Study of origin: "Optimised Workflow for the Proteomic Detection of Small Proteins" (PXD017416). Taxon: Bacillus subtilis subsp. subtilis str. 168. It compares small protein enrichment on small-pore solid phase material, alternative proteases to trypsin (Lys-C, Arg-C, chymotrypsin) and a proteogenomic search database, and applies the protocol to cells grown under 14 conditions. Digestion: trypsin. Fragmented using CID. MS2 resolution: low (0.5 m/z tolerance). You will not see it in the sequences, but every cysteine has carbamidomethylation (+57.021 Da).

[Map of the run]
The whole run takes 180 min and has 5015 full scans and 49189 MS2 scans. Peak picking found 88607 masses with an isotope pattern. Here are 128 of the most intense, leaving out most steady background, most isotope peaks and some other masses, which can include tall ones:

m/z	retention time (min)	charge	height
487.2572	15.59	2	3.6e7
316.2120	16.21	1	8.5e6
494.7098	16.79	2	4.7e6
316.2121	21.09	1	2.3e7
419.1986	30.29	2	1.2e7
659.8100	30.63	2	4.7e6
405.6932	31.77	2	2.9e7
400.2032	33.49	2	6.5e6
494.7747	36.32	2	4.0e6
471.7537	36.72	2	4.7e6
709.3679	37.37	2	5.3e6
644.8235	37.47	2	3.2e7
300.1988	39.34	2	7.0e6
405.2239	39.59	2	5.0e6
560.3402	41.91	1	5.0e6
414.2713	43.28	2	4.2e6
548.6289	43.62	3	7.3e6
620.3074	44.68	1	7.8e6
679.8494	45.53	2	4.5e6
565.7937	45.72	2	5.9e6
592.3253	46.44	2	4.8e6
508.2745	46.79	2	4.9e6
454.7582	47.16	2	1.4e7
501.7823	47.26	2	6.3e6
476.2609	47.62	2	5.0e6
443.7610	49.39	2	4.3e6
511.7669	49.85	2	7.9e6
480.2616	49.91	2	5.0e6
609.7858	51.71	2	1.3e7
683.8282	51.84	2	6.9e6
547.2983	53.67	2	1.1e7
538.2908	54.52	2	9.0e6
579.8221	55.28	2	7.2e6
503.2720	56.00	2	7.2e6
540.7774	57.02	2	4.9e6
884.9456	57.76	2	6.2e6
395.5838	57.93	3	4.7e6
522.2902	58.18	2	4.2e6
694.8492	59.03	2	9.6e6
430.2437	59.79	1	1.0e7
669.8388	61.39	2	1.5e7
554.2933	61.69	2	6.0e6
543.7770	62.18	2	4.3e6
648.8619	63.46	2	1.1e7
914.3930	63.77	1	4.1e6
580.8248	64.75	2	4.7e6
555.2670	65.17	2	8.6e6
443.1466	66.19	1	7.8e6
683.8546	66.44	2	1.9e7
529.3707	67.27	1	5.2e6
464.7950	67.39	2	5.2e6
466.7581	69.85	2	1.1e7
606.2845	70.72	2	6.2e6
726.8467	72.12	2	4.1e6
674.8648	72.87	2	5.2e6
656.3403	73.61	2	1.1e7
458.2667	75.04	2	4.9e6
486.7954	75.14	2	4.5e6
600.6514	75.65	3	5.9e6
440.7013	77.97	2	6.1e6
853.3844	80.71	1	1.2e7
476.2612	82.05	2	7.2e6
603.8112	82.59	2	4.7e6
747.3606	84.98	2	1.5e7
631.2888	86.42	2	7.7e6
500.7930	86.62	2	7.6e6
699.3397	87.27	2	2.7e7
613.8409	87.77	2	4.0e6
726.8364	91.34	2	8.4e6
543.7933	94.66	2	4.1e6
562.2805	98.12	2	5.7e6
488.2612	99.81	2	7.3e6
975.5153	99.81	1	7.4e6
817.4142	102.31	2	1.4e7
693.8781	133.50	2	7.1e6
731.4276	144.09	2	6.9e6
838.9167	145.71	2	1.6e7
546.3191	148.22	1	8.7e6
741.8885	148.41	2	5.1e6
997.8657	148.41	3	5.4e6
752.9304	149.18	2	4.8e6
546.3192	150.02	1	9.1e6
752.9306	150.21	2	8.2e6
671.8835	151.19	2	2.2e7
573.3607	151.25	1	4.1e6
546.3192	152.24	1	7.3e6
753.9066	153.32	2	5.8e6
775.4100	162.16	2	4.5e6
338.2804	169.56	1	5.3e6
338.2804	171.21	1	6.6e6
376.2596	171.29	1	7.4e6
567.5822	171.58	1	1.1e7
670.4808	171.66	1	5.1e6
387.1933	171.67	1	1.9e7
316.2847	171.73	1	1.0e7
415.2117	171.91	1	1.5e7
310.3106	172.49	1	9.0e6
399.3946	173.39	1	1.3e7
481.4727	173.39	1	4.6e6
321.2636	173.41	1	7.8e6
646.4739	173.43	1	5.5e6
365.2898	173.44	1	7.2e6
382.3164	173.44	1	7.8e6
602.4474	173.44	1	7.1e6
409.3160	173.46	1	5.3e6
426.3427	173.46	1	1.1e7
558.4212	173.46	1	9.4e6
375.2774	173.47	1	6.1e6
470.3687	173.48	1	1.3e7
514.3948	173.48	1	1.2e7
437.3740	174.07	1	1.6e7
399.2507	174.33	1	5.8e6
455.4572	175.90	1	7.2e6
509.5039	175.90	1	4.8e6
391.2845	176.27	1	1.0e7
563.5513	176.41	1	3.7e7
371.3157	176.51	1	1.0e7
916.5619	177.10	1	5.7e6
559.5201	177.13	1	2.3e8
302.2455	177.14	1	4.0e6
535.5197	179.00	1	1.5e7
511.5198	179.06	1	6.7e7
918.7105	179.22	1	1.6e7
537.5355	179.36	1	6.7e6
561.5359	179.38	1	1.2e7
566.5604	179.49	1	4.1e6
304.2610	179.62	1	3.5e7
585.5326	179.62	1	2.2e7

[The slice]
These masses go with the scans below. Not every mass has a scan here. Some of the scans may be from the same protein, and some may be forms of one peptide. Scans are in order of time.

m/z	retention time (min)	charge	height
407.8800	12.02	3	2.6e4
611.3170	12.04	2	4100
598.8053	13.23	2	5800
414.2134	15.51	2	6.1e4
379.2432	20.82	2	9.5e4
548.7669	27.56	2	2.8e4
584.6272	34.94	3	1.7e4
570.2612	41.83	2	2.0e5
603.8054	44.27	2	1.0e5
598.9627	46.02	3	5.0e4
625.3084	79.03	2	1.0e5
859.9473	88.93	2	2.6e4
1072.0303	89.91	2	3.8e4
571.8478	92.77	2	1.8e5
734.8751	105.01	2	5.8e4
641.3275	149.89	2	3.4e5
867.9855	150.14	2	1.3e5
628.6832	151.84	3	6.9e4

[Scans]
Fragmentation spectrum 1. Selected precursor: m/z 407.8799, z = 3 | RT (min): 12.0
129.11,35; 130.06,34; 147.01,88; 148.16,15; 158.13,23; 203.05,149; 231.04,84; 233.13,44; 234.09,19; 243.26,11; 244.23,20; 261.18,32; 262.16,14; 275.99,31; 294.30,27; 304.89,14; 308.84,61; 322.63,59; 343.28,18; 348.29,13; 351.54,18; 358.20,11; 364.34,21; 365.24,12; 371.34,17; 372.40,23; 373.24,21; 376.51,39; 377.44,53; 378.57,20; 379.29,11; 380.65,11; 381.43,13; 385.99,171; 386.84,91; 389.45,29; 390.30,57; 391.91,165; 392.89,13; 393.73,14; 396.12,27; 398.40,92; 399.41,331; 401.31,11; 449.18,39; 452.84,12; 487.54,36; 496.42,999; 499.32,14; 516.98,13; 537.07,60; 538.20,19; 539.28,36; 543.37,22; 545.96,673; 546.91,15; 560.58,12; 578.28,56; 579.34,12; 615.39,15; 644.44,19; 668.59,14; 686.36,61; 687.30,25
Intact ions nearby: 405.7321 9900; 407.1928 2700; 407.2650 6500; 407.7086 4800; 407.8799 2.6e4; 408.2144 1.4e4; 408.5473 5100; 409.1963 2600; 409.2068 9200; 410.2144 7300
Assigned peaks: 147.01 y1, 449.18 y4, 578.28 y5, 496.42 y9^2, 545.96 y10^2, 231.04 b2, 322.63 b6^2, 203.05 a2, 579.34 y5 13C
First choice: MVSRAVESSQK (confident)
From: Protein translocase subunit SecA (secA, P28366)

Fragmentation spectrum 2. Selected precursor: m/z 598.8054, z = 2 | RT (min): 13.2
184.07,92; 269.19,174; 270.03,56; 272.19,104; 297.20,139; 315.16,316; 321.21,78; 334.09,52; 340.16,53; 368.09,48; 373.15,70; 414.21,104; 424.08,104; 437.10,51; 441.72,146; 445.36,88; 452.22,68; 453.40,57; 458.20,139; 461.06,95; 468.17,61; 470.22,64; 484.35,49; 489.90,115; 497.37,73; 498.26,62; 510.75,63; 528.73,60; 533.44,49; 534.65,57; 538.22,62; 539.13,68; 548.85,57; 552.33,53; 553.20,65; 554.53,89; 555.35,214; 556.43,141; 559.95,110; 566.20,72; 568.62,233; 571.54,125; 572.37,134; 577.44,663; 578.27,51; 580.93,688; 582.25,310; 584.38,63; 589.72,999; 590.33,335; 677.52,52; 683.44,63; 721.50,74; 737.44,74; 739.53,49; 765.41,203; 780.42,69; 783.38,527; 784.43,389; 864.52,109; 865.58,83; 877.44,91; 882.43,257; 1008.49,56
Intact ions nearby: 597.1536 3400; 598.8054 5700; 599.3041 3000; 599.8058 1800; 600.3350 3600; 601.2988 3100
Assigned peaks: 321.21 y3, 458.20 y4, 783.38 y7, 882.43 y8, 441.72 y8^2, 548.85 y10^2, 315.16 b3, 414.21 b4, 765.41 y7-18, 184.07 b2-18, 297.20 b3-18, 497.37 b5-18, 584.38 b6-18, 589.72 precursor-18^2
First choice: (carb)-GTLVTSHHSSK (leaning)
From: Aspartokinase 1 (dapG, Q04795), if the peptide is right

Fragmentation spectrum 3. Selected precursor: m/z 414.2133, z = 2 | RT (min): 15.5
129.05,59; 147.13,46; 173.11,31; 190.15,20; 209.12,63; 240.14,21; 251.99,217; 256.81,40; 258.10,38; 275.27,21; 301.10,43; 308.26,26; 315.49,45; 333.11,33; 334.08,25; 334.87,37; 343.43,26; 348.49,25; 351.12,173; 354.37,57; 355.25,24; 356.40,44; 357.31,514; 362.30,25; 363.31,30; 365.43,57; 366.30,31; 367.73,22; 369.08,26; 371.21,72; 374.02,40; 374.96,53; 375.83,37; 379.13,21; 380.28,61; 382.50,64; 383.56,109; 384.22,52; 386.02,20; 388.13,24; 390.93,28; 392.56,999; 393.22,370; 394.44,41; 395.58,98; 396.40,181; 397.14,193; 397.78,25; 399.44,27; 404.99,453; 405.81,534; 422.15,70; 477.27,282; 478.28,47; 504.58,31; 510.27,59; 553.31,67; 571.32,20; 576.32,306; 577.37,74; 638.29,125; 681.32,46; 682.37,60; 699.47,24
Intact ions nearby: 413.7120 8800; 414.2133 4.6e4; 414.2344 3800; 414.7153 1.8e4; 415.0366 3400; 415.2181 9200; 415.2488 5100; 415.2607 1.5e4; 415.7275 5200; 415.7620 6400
Assigned peaks: 147.13 y1, 477.27 y4, 576.32 y5, 357.31 y6^2, 251.99 b2, 351.12 b3, 422.15 b4, 553.31 b5, 681.32 b6, 258.10 y2-17, 333.11 b3-18, 404.99 precursor-18^2, 478.28 y4 13C, 577.37 y5 13C
First choice: (carb)-AHVAMQK (fairly confident)
From: Protein translocase subunit SecA (secA, P28366)

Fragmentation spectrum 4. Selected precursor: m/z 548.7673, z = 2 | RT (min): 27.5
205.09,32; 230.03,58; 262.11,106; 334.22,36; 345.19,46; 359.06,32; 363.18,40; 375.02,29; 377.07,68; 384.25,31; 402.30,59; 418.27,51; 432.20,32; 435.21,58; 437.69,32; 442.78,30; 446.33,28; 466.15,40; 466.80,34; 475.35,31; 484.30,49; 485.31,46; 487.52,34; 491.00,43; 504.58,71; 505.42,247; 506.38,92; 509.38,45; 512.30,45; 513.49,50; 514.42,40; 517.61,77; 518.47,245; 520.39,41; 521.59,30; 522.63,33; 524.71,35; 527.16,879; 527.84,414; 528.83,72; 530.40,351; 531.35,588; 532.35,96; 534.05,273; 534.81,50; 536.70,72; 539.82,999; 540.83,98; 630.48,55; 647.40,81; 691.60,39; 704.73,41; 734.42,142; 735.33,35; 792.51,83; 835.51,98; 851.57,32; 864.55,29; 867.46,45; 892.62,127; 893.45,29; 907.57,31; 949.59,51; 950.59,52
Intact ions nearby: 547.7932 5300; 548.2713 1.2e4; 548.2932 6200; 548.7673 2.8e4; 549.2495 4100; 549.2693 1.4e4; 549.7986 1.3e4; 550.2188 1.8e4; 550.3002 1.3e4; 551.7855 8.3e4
Assigned peaks: 647.40 y5, 734.42 y6, 892.62 y8, 949.59 y9, 205.09 b2, 363.18 b4, 950.59 b9, 530.40 y4-18, 345.19 b4-18, 432.20 b5-18, 262.11 y2 or b3, 531.35 b6-18 or y4-17, 835.51 y7 or b8, 539.82 precursor-18^2, 735.33 y6 13C, 893.45 y8 13C
First choice: FGGTSVK(carb)DDK (tentative); alternatively FGGTSVKDDK(carb) (doubtful)
Same sequence; the site is what is uncertain.
From: Aspartokinase 1 (dapG, Q04795), if the peptide is right

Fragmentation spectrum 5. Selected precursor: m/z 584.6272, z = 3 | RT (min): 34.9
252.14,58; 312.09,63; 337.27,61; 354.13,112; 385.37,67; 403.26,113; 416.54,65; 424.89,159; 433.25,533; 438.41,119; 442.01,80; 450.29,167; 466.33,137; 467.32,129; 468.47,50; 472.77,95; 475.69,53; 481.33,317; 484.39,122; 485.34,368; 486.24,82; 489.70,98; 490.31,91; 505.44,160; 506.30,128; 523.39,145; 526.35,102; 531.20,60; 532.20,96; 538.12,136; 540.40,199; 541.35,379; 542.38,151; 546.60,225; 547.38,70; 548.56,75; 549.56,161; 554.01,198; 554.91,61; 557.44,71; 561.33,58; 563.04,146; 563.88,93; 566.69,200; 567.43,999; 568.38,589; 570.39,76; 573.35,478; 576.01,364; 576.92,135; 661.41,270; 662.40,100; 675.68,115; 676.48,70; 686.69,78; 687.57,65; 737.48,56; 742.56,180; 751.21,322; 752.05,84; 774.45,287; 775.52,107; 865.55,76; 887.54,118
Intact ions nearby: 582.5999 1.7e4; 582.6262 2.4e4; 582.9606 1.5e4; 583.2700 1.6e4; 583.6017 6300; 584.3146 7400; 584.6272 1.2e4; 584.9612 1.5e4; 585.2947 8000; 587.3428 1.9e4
Assigned peaks: 403.26 y4, 532.20 y5, 661.41 y6, 774.45 y7, 887.54 y8, 686.69 y12^2, 751.21 y13^2, 252.14 b2, 737.48 b6, 865.55 b7, 433.25 b7^2, 489.70 b8^2, 675.68 b11^2, 546.60 b9^2 or y14^3, 662.40 y6 13C, 775.52 y7 13C
First choice: NHEREAQIIEEAGQK (confident)
From: Protein translocase subunit SecA (secA, P28366)

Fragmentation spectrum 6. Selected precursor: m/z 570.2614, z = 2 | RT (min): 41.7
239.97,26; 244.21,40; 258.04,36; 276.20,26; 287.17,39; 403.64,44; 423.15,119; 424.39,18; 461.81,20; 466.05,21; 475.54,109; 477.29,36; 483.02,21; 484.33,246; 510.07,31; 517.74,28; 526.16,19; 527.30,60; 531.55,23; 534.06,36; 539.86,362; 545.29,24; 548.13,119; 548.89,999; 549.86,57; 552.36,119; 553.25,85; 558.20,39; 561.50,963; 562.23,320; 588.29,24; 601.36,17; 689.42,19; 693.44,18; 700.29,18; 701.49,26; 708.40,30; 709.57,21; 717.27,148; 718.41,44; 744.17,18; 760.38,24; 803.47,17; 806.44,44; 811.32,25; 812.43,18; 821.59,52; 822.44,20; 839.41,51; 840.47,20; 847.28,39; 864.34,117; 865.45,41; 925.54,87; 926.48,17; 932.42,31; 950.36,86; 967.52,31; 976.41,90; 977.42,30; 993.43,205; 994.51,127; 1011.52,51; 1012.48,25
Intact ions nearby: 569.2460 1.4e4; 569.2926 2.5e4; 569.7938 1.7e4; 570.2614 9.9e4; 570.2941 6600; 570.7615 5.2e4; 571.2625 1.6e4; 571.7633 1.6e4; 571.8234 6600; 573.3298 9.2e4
Assigned peaks: 276.20 y2, 423.15 y3, 552.36 y4, 708.40 y5, 839.41 y6, 967.52 y7, 484.33 y7^2, 588.29 b4, 717.27 b5, 864.34 b6, 993.43 b7, 258.04 y2-18, 950.36 y7-17, 700.29 b5-17, 847.28 b6-17, 976.41 b7-17, 561.50 precursor-18^2, 562.23 precursor-17^2, 718.41 b5 13C, 840.47 y6 13C, 865.45 b6 13C, 977.42 b7-17 13C, 994.51 b7 13C
First choice: (carb)-EQMREFEK (fairly confident)
From: Protein translocase subunit SecA (secA, P28366)

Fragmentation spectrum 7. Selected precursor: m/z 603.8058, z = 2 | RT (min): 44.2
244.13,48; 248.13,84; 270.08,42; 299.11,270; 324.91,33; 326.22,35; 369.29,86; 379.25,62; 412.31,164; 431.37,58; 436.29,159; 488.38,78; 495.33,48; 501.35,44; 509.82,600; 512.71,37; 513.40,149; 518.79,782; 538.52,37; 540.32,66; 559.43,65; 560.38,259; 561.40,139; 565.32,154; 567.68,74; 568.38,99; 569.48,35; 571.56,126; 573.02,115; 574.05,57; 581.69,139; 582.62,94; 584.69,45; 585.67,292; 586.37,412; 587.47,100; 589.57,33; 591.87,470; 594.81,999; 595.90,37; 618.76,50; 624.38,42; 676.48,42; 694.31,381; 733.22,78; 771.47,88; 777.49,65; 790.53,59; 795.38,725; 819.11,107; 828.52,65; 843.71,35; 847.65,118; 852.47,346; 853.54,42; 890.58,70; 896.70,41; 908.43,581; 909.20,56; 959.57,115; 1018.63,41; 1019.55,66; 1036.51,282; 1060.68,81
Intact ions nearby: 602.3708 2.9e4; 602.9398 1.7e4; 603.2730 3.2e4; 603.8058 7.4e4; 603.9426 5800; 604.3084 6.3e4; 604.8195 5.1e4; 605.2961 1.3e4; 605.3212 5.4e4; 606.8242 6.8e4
Assigned peaks: 248.13 y2, 379.25 y3, 436.29 y4, 565.32 y5, 694.31 y6, 795.38 y7, 908.43 y8, 1036.51 y9, 518.79 y9^2, 568.38 y10^2, 299.11 b3, 412.31 b4, 513.40 b5, 771.47 b7, 828.52 b8, 959.57 b9, 1060.68 b10, 1019.55 y9-17, 509.82 y9-18^2, 495.33 b5-18, 624.38 b6-18, 594.81 precursor-18^2
First choice: AVQLTEEGMTK (confident)
From: Protein translocase subunit SecA (secA, P28366)

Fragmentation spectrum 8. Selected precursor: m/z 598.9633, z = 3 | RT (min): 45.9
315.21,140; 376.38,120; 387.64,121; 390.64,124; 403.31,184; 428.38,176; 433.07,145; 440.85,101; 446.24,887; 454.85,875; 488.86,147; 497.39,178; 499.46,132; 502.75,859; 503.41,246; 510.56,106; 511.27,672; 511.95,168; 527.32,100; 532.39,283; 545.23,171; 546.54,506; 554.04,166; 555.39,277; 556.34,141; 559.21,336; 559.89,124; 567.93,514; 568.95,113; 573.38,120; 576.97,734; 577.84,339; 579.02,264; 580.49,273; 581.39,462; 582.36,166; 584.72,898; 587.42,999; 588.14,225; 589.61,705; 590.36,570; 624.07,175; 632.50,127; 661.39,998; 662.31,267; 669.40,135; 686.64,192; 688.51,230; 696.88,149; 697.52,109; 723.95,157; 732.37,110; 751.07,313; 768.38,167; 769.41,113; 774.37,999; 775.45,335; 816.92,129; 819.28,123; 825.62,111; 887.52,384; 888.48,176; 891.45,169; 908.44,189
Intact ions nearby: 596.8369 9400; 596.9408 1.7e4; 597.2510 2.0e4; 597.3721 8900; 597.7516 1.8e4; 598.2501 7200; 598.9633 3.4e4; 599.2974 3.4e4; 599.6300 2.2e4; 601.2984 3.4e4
Compared with scan 5, this peptide measures about 43.01 Da heavier. The peaks in common include scan 5's y4, y5, y6, y7, y8, y12^2 and y13^2. Moved by the same mass, divided by the ion's charge: scan 5's b7 to 908.44, b7^2 to 454.85, b8^2 to 511.27, b11^2 to 696.88.
Assigned peaks: 403.31 y4, 532.39 y5, 661.39 y6, 774.37 y7, 887.52 y8, 686.64 y12^2, 751.07 y13^2, 908.44 b7, 454.85 b7^2, 511.27 b8^2, 567.93 b9^2, 632.50 b10^2, 696.88 b11^2, 732.37 b12^2, 662.31 y6 13C, 775.45 y7 13C, 888.48 y8 13C
First choice: (carb)-NHEREAQIIEEAGQK (leaning)
From: Protein translocase subunit SecA (secA, P28366), if the peptide is right

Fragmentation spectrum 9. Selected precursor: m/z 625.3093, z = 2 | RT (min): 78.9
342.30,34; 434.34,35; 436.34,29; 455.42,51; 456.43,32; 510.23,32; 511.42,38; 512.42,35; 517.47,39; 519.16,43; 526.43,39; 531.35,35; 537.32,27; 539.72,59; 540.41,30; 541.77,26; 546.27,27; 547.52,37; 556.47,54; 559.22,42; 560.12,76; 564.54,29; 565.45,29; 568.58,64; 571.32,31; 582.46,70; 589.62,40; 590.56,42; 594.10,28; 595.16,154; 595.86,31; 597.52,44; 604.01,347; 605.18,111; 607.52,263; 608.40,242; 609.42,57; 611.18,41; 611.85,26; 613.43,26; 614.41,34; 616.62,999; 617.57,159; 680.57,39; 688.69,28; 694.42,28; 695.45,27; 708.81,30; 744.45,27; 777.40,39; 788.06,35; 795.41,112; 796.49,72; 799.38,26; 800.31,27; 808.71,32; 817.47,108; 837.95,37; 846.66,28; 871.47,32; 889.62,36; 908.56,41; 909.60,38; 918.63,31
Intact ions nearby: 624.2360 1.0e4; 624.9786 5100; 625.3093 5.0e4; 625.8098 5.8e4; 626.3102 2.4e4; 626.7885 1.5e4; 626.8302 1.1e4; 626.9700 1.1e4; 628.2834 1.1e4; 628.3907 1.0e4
Relative to scan 7, the neutral mass is about 43.01 Da heavier. Shared peaks include that scan's y4, y5, y6, y7 and y8. Moved by the same mass: that scan's b3 to 342.30, b4 to 455.42, b5 to 556.47, b8 to 871.47.
Assigned peaks: 436.34 y4, 565.45 y5, 694.42 y6, 795.41 y7, 908.56 y8, 342.30 b3, 455.42 b4, 556.47 b5, 871.47 b8, 616.62 precursor-18^2
First choice: (carb)-AVQLTEEGMTK (fairly confident)
From: Protein translocase subunit SecA (secA, P28366)

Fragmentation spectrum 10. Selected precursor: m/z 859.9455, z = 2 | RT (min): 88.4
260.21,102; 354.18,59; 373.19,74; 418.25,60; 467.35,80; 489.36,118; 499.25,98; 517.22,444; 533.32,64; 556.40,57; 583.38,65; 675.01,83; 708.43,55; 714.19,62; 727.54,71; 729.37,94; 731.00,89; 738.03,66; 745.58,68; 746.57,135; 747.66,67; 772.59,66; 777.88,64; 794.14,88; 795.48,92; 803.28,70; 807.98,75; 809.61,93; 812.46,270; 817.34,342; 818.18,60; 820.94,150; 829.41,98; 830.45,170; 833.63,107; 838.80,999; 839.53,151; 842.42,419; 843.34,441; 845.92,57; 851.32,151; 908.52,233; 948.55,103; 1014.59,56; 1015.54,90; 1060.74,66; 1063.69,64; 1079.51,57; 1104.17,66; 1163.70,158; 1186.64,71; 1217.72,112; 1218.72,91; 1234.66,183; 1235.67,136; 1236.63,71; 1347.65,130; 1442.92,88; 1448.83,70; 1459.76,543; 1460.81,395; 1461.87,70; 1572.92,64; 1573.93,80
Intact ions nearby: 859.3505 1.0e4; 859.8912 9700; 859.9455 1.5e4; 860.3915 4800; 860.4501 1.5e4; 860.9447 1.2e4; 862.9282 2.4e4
Assigned peaks: 260.21 y2, 533.32 y5, 746.57 y7, 817.34 y8, 948.55 y9, 1163.70 y11, 1234.66 y12, 1347.65 y13, 1448.83 y14, 556.40 b6, 1186.64 b12, 1459.76 b15, 1572.92 b16, 729.37 y7-17, 1217.72 y12-17, 354.18 b4-18, 467.35 b5-18, 851.32 precursor-18^2, 747.66 y7 13C, 818.18 y8 13C, 1218.72 y12-17 13C, 1235.67 y12 13C, 1460.81 b15 13C
First choice: (carb)-GAVTIATNMAGRGTDIK (leaning)
From: Protein translocase subunit SecA (secA, P28366), if the peptide is right

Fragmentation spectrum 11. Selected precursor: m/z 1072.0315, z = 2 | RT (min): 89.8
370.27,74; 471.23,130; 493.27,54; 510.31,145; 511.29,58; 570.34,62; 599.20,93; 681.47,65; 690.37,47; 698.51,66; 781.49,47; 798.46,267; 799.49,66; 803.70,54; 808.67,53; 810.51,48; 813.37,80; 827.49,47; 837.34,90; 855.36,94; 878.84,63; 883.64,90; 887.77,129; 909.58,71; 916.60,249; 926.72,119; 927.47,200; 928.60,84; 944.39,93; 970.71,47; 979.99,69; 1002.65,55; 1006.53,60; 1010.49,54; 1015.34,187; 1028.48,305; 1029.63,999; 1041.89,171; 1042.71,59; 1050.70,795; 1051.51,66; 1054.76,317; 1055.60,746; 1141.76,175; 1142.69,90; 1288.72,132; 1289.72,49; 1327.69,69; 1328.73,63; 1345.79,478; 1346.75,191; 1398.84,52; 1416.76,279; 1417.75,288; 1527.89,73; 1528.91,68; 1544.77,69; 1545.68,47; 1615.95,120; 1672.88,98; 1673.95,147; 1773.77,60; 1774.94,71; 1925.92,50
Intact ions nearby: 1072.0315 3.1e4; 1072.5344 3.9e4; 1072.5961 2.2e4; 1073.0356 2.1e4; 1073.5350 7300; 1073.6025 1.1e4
Assigned peaks: 570.34 y5, 698.51 y6, 813.37 y7, 927.47 y8, 1028.48 y9, 1141.76 y10, 1288.72 y11, 1345.79 y12, 1416.76 y13, 1544.77 y14, 1615.95 y15, 808.67 y15^2, 1672.88 y16, 1773.77 y17, 887.77 y17^2, 944.39 y18^2, 1015.34 y20^2, 370.27 b4, 471.23 b5, 599.20 b7, 798.46 b9, 855.36 b10, 1002.65 b11, 1925.92 b19, 681.47 y6-17, 909.58 y8-18, 1010.49 y9-18, 1327.69 y12-18, 1398.84 y13-18, 1527.89 y14-17, 970.71 y19-18^2, 510.31 b6-18, 781.49 b9-17, 827.49 a10, 1417.75 a15, 837.34 b10-18 or y16^2, 511.29 b6-18 13C, 799.49 b9 13C, 928.60 y8 13C, 1142.69 y10 13C, 1289.72 y11 13C, 1346.75 y12 13C, 1528.91 y14-17 13C, 1545.68 y14 13C, 1774.94 y17 13C
First choice: (carb)-AAALTGAQAGFLTNDQHTNAK (fairly confident)
From: Aspartokinase 1 (dapG, Q04795)

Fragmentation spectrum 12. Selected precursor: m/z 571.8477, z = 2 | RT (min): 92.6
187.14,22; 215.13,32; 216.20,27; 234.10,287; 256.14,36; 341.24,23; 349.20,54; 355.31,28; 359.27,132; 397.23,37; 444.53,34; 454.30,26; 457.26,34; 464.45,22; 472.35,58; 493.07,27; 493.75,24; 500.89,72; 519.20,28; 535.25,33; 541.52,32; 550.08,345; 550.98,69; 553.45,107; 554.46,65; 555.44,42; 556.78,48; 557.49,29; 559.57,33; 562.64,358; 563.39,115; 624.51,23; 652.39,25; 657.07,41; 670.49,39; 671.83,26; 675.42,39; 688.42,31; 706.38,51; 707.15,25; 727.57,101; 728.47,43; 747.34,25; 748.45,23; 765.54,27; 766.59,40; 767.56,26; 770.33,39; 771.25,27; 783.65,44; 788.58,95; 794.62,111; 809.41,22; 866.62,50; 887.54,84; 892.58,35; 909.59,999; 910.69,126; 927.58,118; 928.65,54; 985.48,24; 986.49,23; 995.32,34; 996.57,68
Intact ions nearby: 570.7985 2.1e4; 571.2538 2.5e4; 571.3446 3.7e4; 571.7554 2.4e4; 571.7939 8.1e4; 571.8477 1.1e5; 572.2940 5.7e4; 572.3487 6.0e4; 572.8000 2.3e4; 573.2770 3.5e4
Assigned peaks: 234.10 y2, 349.20 y3, 519.20 y5, 675.42 y6, 788.58 y7, 887.54 y8, 256.14 b2, 355.31 b3, 624.51 b5, 794.62 b7, 909.59 b8, 996.57 b9, 892.58 b8-17, 766.59 a7, 562.64 precursor-18^2, 910.69 b8 13C
First choice: (carb)-VIVLRAVDSK (fairly confident)
From: Protein translocase subunit SecA (secA, P28366)

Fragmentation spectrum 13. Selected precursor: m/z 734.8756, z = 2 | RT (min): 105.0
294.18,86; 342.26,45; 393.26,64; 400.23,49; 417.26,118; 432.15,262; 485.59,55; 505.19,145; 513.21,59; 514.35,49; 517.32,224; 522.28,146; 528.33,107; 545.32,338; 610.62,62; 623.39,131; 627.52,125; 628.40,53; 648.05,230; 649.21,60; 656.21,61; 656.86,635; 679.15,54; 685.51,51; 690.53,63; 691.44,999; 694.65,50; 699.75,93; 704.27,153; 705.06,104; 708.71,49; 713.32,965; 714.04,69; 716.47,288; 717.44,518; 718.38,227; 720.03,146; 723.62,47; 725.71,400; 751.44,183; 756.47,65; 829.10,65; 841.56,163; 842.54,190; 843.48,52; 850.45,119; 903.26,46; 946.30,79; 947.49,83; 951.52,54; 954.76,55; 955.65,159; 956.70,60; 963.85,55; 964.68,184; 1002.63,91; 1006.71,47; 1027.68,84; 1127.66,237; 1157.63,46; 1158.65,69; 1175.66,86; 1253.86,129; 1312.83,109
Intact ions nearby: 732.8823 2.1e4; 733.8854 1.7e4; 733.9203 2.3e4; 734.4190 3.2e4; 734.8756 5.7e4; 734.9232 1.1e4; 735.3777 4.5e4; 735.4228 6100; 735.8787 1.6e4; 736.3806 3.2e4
Assigned peaks: 294.18 y2, 393.26 y3, 522.28 y4, 623.39 y5, 751.44 y6, 850.45 y7, 964.68 y8, 1127.66 y9, 1312.83 y11, 656.86 y11^2, 342.26 b3, 505.19 b4, 947.49 b8, 1175.66 b10, 648.05 y11-18^2, 1157.63 b10-18, 1158.65 b10-17, 725.71 precursor-18^2
First choice: (carb)-IGQYNVQTEVFK (fairly confident)
From: Aspartokinase 1 (dapG, Q04795)

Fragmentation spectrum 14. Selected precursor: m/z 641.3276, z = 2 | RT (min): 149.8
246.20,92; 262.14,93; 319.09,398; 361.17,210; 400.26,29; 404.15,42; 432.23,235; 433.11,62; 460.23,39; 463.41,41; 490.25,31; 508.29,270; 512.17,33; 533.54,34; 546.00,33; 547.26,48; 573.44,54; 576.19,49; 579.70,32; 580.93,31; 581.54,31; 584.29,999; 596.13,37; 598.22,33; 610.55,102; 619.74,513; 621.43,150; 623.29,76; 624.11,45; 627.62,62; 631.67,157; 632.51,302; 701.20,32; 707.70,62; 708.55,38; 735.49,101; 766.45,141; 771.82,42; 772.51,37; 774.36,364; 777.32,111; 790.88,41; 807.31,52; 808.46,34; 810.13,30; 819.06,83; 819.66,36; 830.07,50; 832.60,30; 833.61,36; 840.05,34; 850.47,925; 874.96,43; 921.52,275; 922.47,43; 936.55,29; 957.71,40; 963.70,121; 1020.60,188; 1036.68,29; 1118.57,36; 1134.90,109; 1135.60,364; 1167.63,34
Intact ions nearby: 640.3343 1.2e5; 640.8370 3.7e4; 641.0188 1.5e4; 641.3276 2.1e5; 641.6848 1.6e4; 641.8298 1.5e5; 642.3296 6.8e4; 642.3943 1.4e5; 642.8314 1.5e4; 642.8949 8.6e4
Assigned peaks: 246.20 y2, 361.17 y3, 508.29 y4, 621.43 y5, 735.49 y6, 850.47 y7, 963.70 y8, 1020.60 y9, 1167.63 y10, 584.29 y10^2, 262.14 b2, 319.09 b3, 432.23 b4, 547.26 b5, 774.36 b7, 921.52 b8, 1135.60 b10, 490.25 y4-18, 1118.57 b10-17, 632.51 precursor-18^2, 433.11 b4 13C, 922.47 b8 13C
First choice: (carb)-AFGIDNLFDVK (fairly confident)
From: Protein translocase subunit SecA (secA, P28366)

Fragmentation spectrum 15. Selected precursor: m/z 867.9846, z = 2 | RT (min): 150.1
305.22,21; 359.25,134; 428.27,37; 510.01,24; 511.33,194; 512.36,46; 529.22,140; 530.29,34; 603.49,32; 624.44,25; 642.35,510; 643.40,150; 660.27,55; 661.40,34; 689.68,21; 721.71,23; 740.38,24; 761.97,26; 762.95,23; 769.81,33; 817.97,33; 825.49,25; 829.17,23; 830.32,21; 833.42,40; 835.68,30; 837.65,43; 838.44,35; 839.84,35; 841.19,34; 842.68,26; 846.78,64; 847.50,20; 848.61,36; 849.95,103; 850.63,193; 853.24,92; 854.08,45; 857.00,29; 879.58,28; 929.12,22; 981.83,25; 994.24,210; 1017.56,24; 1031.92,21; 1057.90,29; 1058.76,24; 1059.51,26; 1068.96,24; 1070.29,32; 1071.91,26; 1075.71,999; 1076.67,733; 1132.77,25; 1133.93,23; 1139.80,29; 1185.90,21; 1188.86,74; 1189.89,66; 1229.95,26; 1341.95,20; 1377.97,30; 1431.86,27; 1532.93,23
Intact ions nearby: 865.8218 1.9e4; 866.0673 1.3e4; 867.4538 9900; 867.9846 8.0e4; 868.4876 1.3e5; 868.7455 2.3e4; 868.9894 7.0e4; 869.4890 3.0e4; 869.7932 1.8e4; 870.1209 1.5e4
Assigned peaks: 305.22 y3, 603.49 y6, 879.58 y8, 1075.71 y10, 1188.86 y11, 359.25 b3, 660.27 b6, 1132.77 b10, 428.27 b4-18, 529.22 b5-18, 642.35 b6-18, 530.29 b5-18 13C, 643.40 b6-18 13C, 1076.67 y10 13C, 1189.89 y11 13C
First choice: (carb)-TLTSTLPVYLNALTGK (tentative)
From: Protein translocase subunit SecA (secA, P28366), if the peptide is right

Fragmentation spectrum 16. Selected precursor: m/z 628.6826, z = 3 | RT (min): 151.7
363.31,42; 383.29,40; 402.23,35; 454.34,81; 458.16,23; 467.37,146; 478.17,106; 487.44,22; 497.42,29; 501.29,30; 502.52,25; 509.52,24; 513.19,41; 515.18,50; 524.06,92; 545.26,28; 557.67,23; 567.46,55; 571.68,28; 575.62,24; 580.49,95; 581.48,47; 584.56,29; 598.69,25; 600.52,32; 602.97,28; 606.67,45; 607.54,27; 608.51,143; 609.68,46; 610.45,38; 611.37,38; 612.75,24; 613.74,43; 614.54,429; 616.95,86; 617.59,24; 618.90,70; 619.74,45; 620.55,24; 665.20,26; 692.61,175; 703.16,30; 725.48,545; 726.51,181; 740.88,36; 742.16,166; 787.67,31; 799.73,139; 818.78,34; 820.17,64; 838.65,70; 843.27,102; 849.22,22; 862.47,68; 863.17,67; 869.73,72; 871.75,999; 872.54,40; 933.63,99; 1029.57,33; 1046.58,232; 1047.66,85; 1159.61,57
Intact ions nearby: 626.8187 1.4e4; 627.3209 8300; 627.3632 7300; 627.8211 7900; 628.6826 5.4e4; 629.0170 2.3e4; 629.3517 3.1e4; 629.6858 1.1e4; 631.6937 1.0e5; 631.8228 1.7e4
Assigned peaks: 383.29 y3, 454.34 y4, 567.46 y5, 725.48 y7, 838.65 y8, 618.90 y11^2, 692.61 y12^2, 742.16 y13^2, 799.73 y14^2, 843.27 y15^2, 871.75 y16^2, 402.23 b4, 501.29 b5, 1046.58 b9, 524.06 b9^2, 1159.61 b10, 580.49 b10^2, 820.17 b15^2, 1029.57 b9-17, 467.37 b8^2 or y9-18^2, 933.63 b8 or y9-18, 726.51 y7 13C, 1047.66 b9 13C
First choice: (carb)-VGSDVFERLITGIAHVK (fairly confident)
From: Aspartokinase 1 (dapG, Q04795)

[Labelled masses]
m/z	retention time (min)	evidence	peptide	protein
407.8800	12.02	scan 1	MVSRAVESSQK	secA
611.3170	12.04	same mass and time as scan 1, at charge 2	MVSRAVESSQK	secA
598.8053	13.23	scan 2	(carb)-GTLVTSHHSSK (uncertain)	dapG, if the peptide is right
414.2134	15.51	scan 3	(carb)-AHVAMQK	secA
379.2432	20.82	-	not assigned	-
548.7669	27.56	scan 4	FGGTSVK(carb)DDK (uncertain)	dapG, if the peptide is right
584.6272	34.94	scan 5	NHEREAQIIEEAGQK	secA
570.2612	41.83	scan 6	(carb)-EQMREFEK	secA
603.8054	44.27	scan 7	AVQLTEEGMTK	secA
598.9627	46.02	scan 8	(carb)-NHEREAQIIEEAGQK (uncertain)	secA, if the peptide is right
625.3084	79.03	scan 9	(carb)-AVQLTEEGMTK	secA
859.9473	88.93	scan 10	(carb)-GAVTIATNMAGRGTDIK (uncertain)	secA, if the peptide is right
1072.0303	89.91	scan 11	(carb)-AAALTGAQAGFLTNDQHTNAK	dapG
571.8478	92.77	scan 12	(carb)-VIVLRAVDSK	secA
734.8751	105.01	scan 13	(carb)-IGQYNVQTEVFK	dapG
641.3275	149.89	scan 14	(carb)-AFGIDNLFDVK	secA
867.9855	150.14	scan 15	(carb)-TLTSTLPVYLNALTGK (only a guess)	secA, if the peptide is right
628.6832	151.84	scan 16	(carb)-VGSDVFERLITGIAHVK	dapG

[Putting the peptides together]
- Scans 1, 3, 5, 6, 7, 9, 12 and 14: 7 peptides of Protein translocase subunit SecA (secA, P28366). These scans cover residues 258-268, 272-282, 296-302, 463-477, 573-583 and 706-723 of its 841 residues. Scans 8, 10 and 15 may belong here too.
- Scans 11, 13 and 16: 3 peptides of Aspartokinase 1 (dapG, Q04795). These scans cover residues 97-117, 253-269 and 280-291 of its 404 residues. Scans 2 and 4 may belong here too.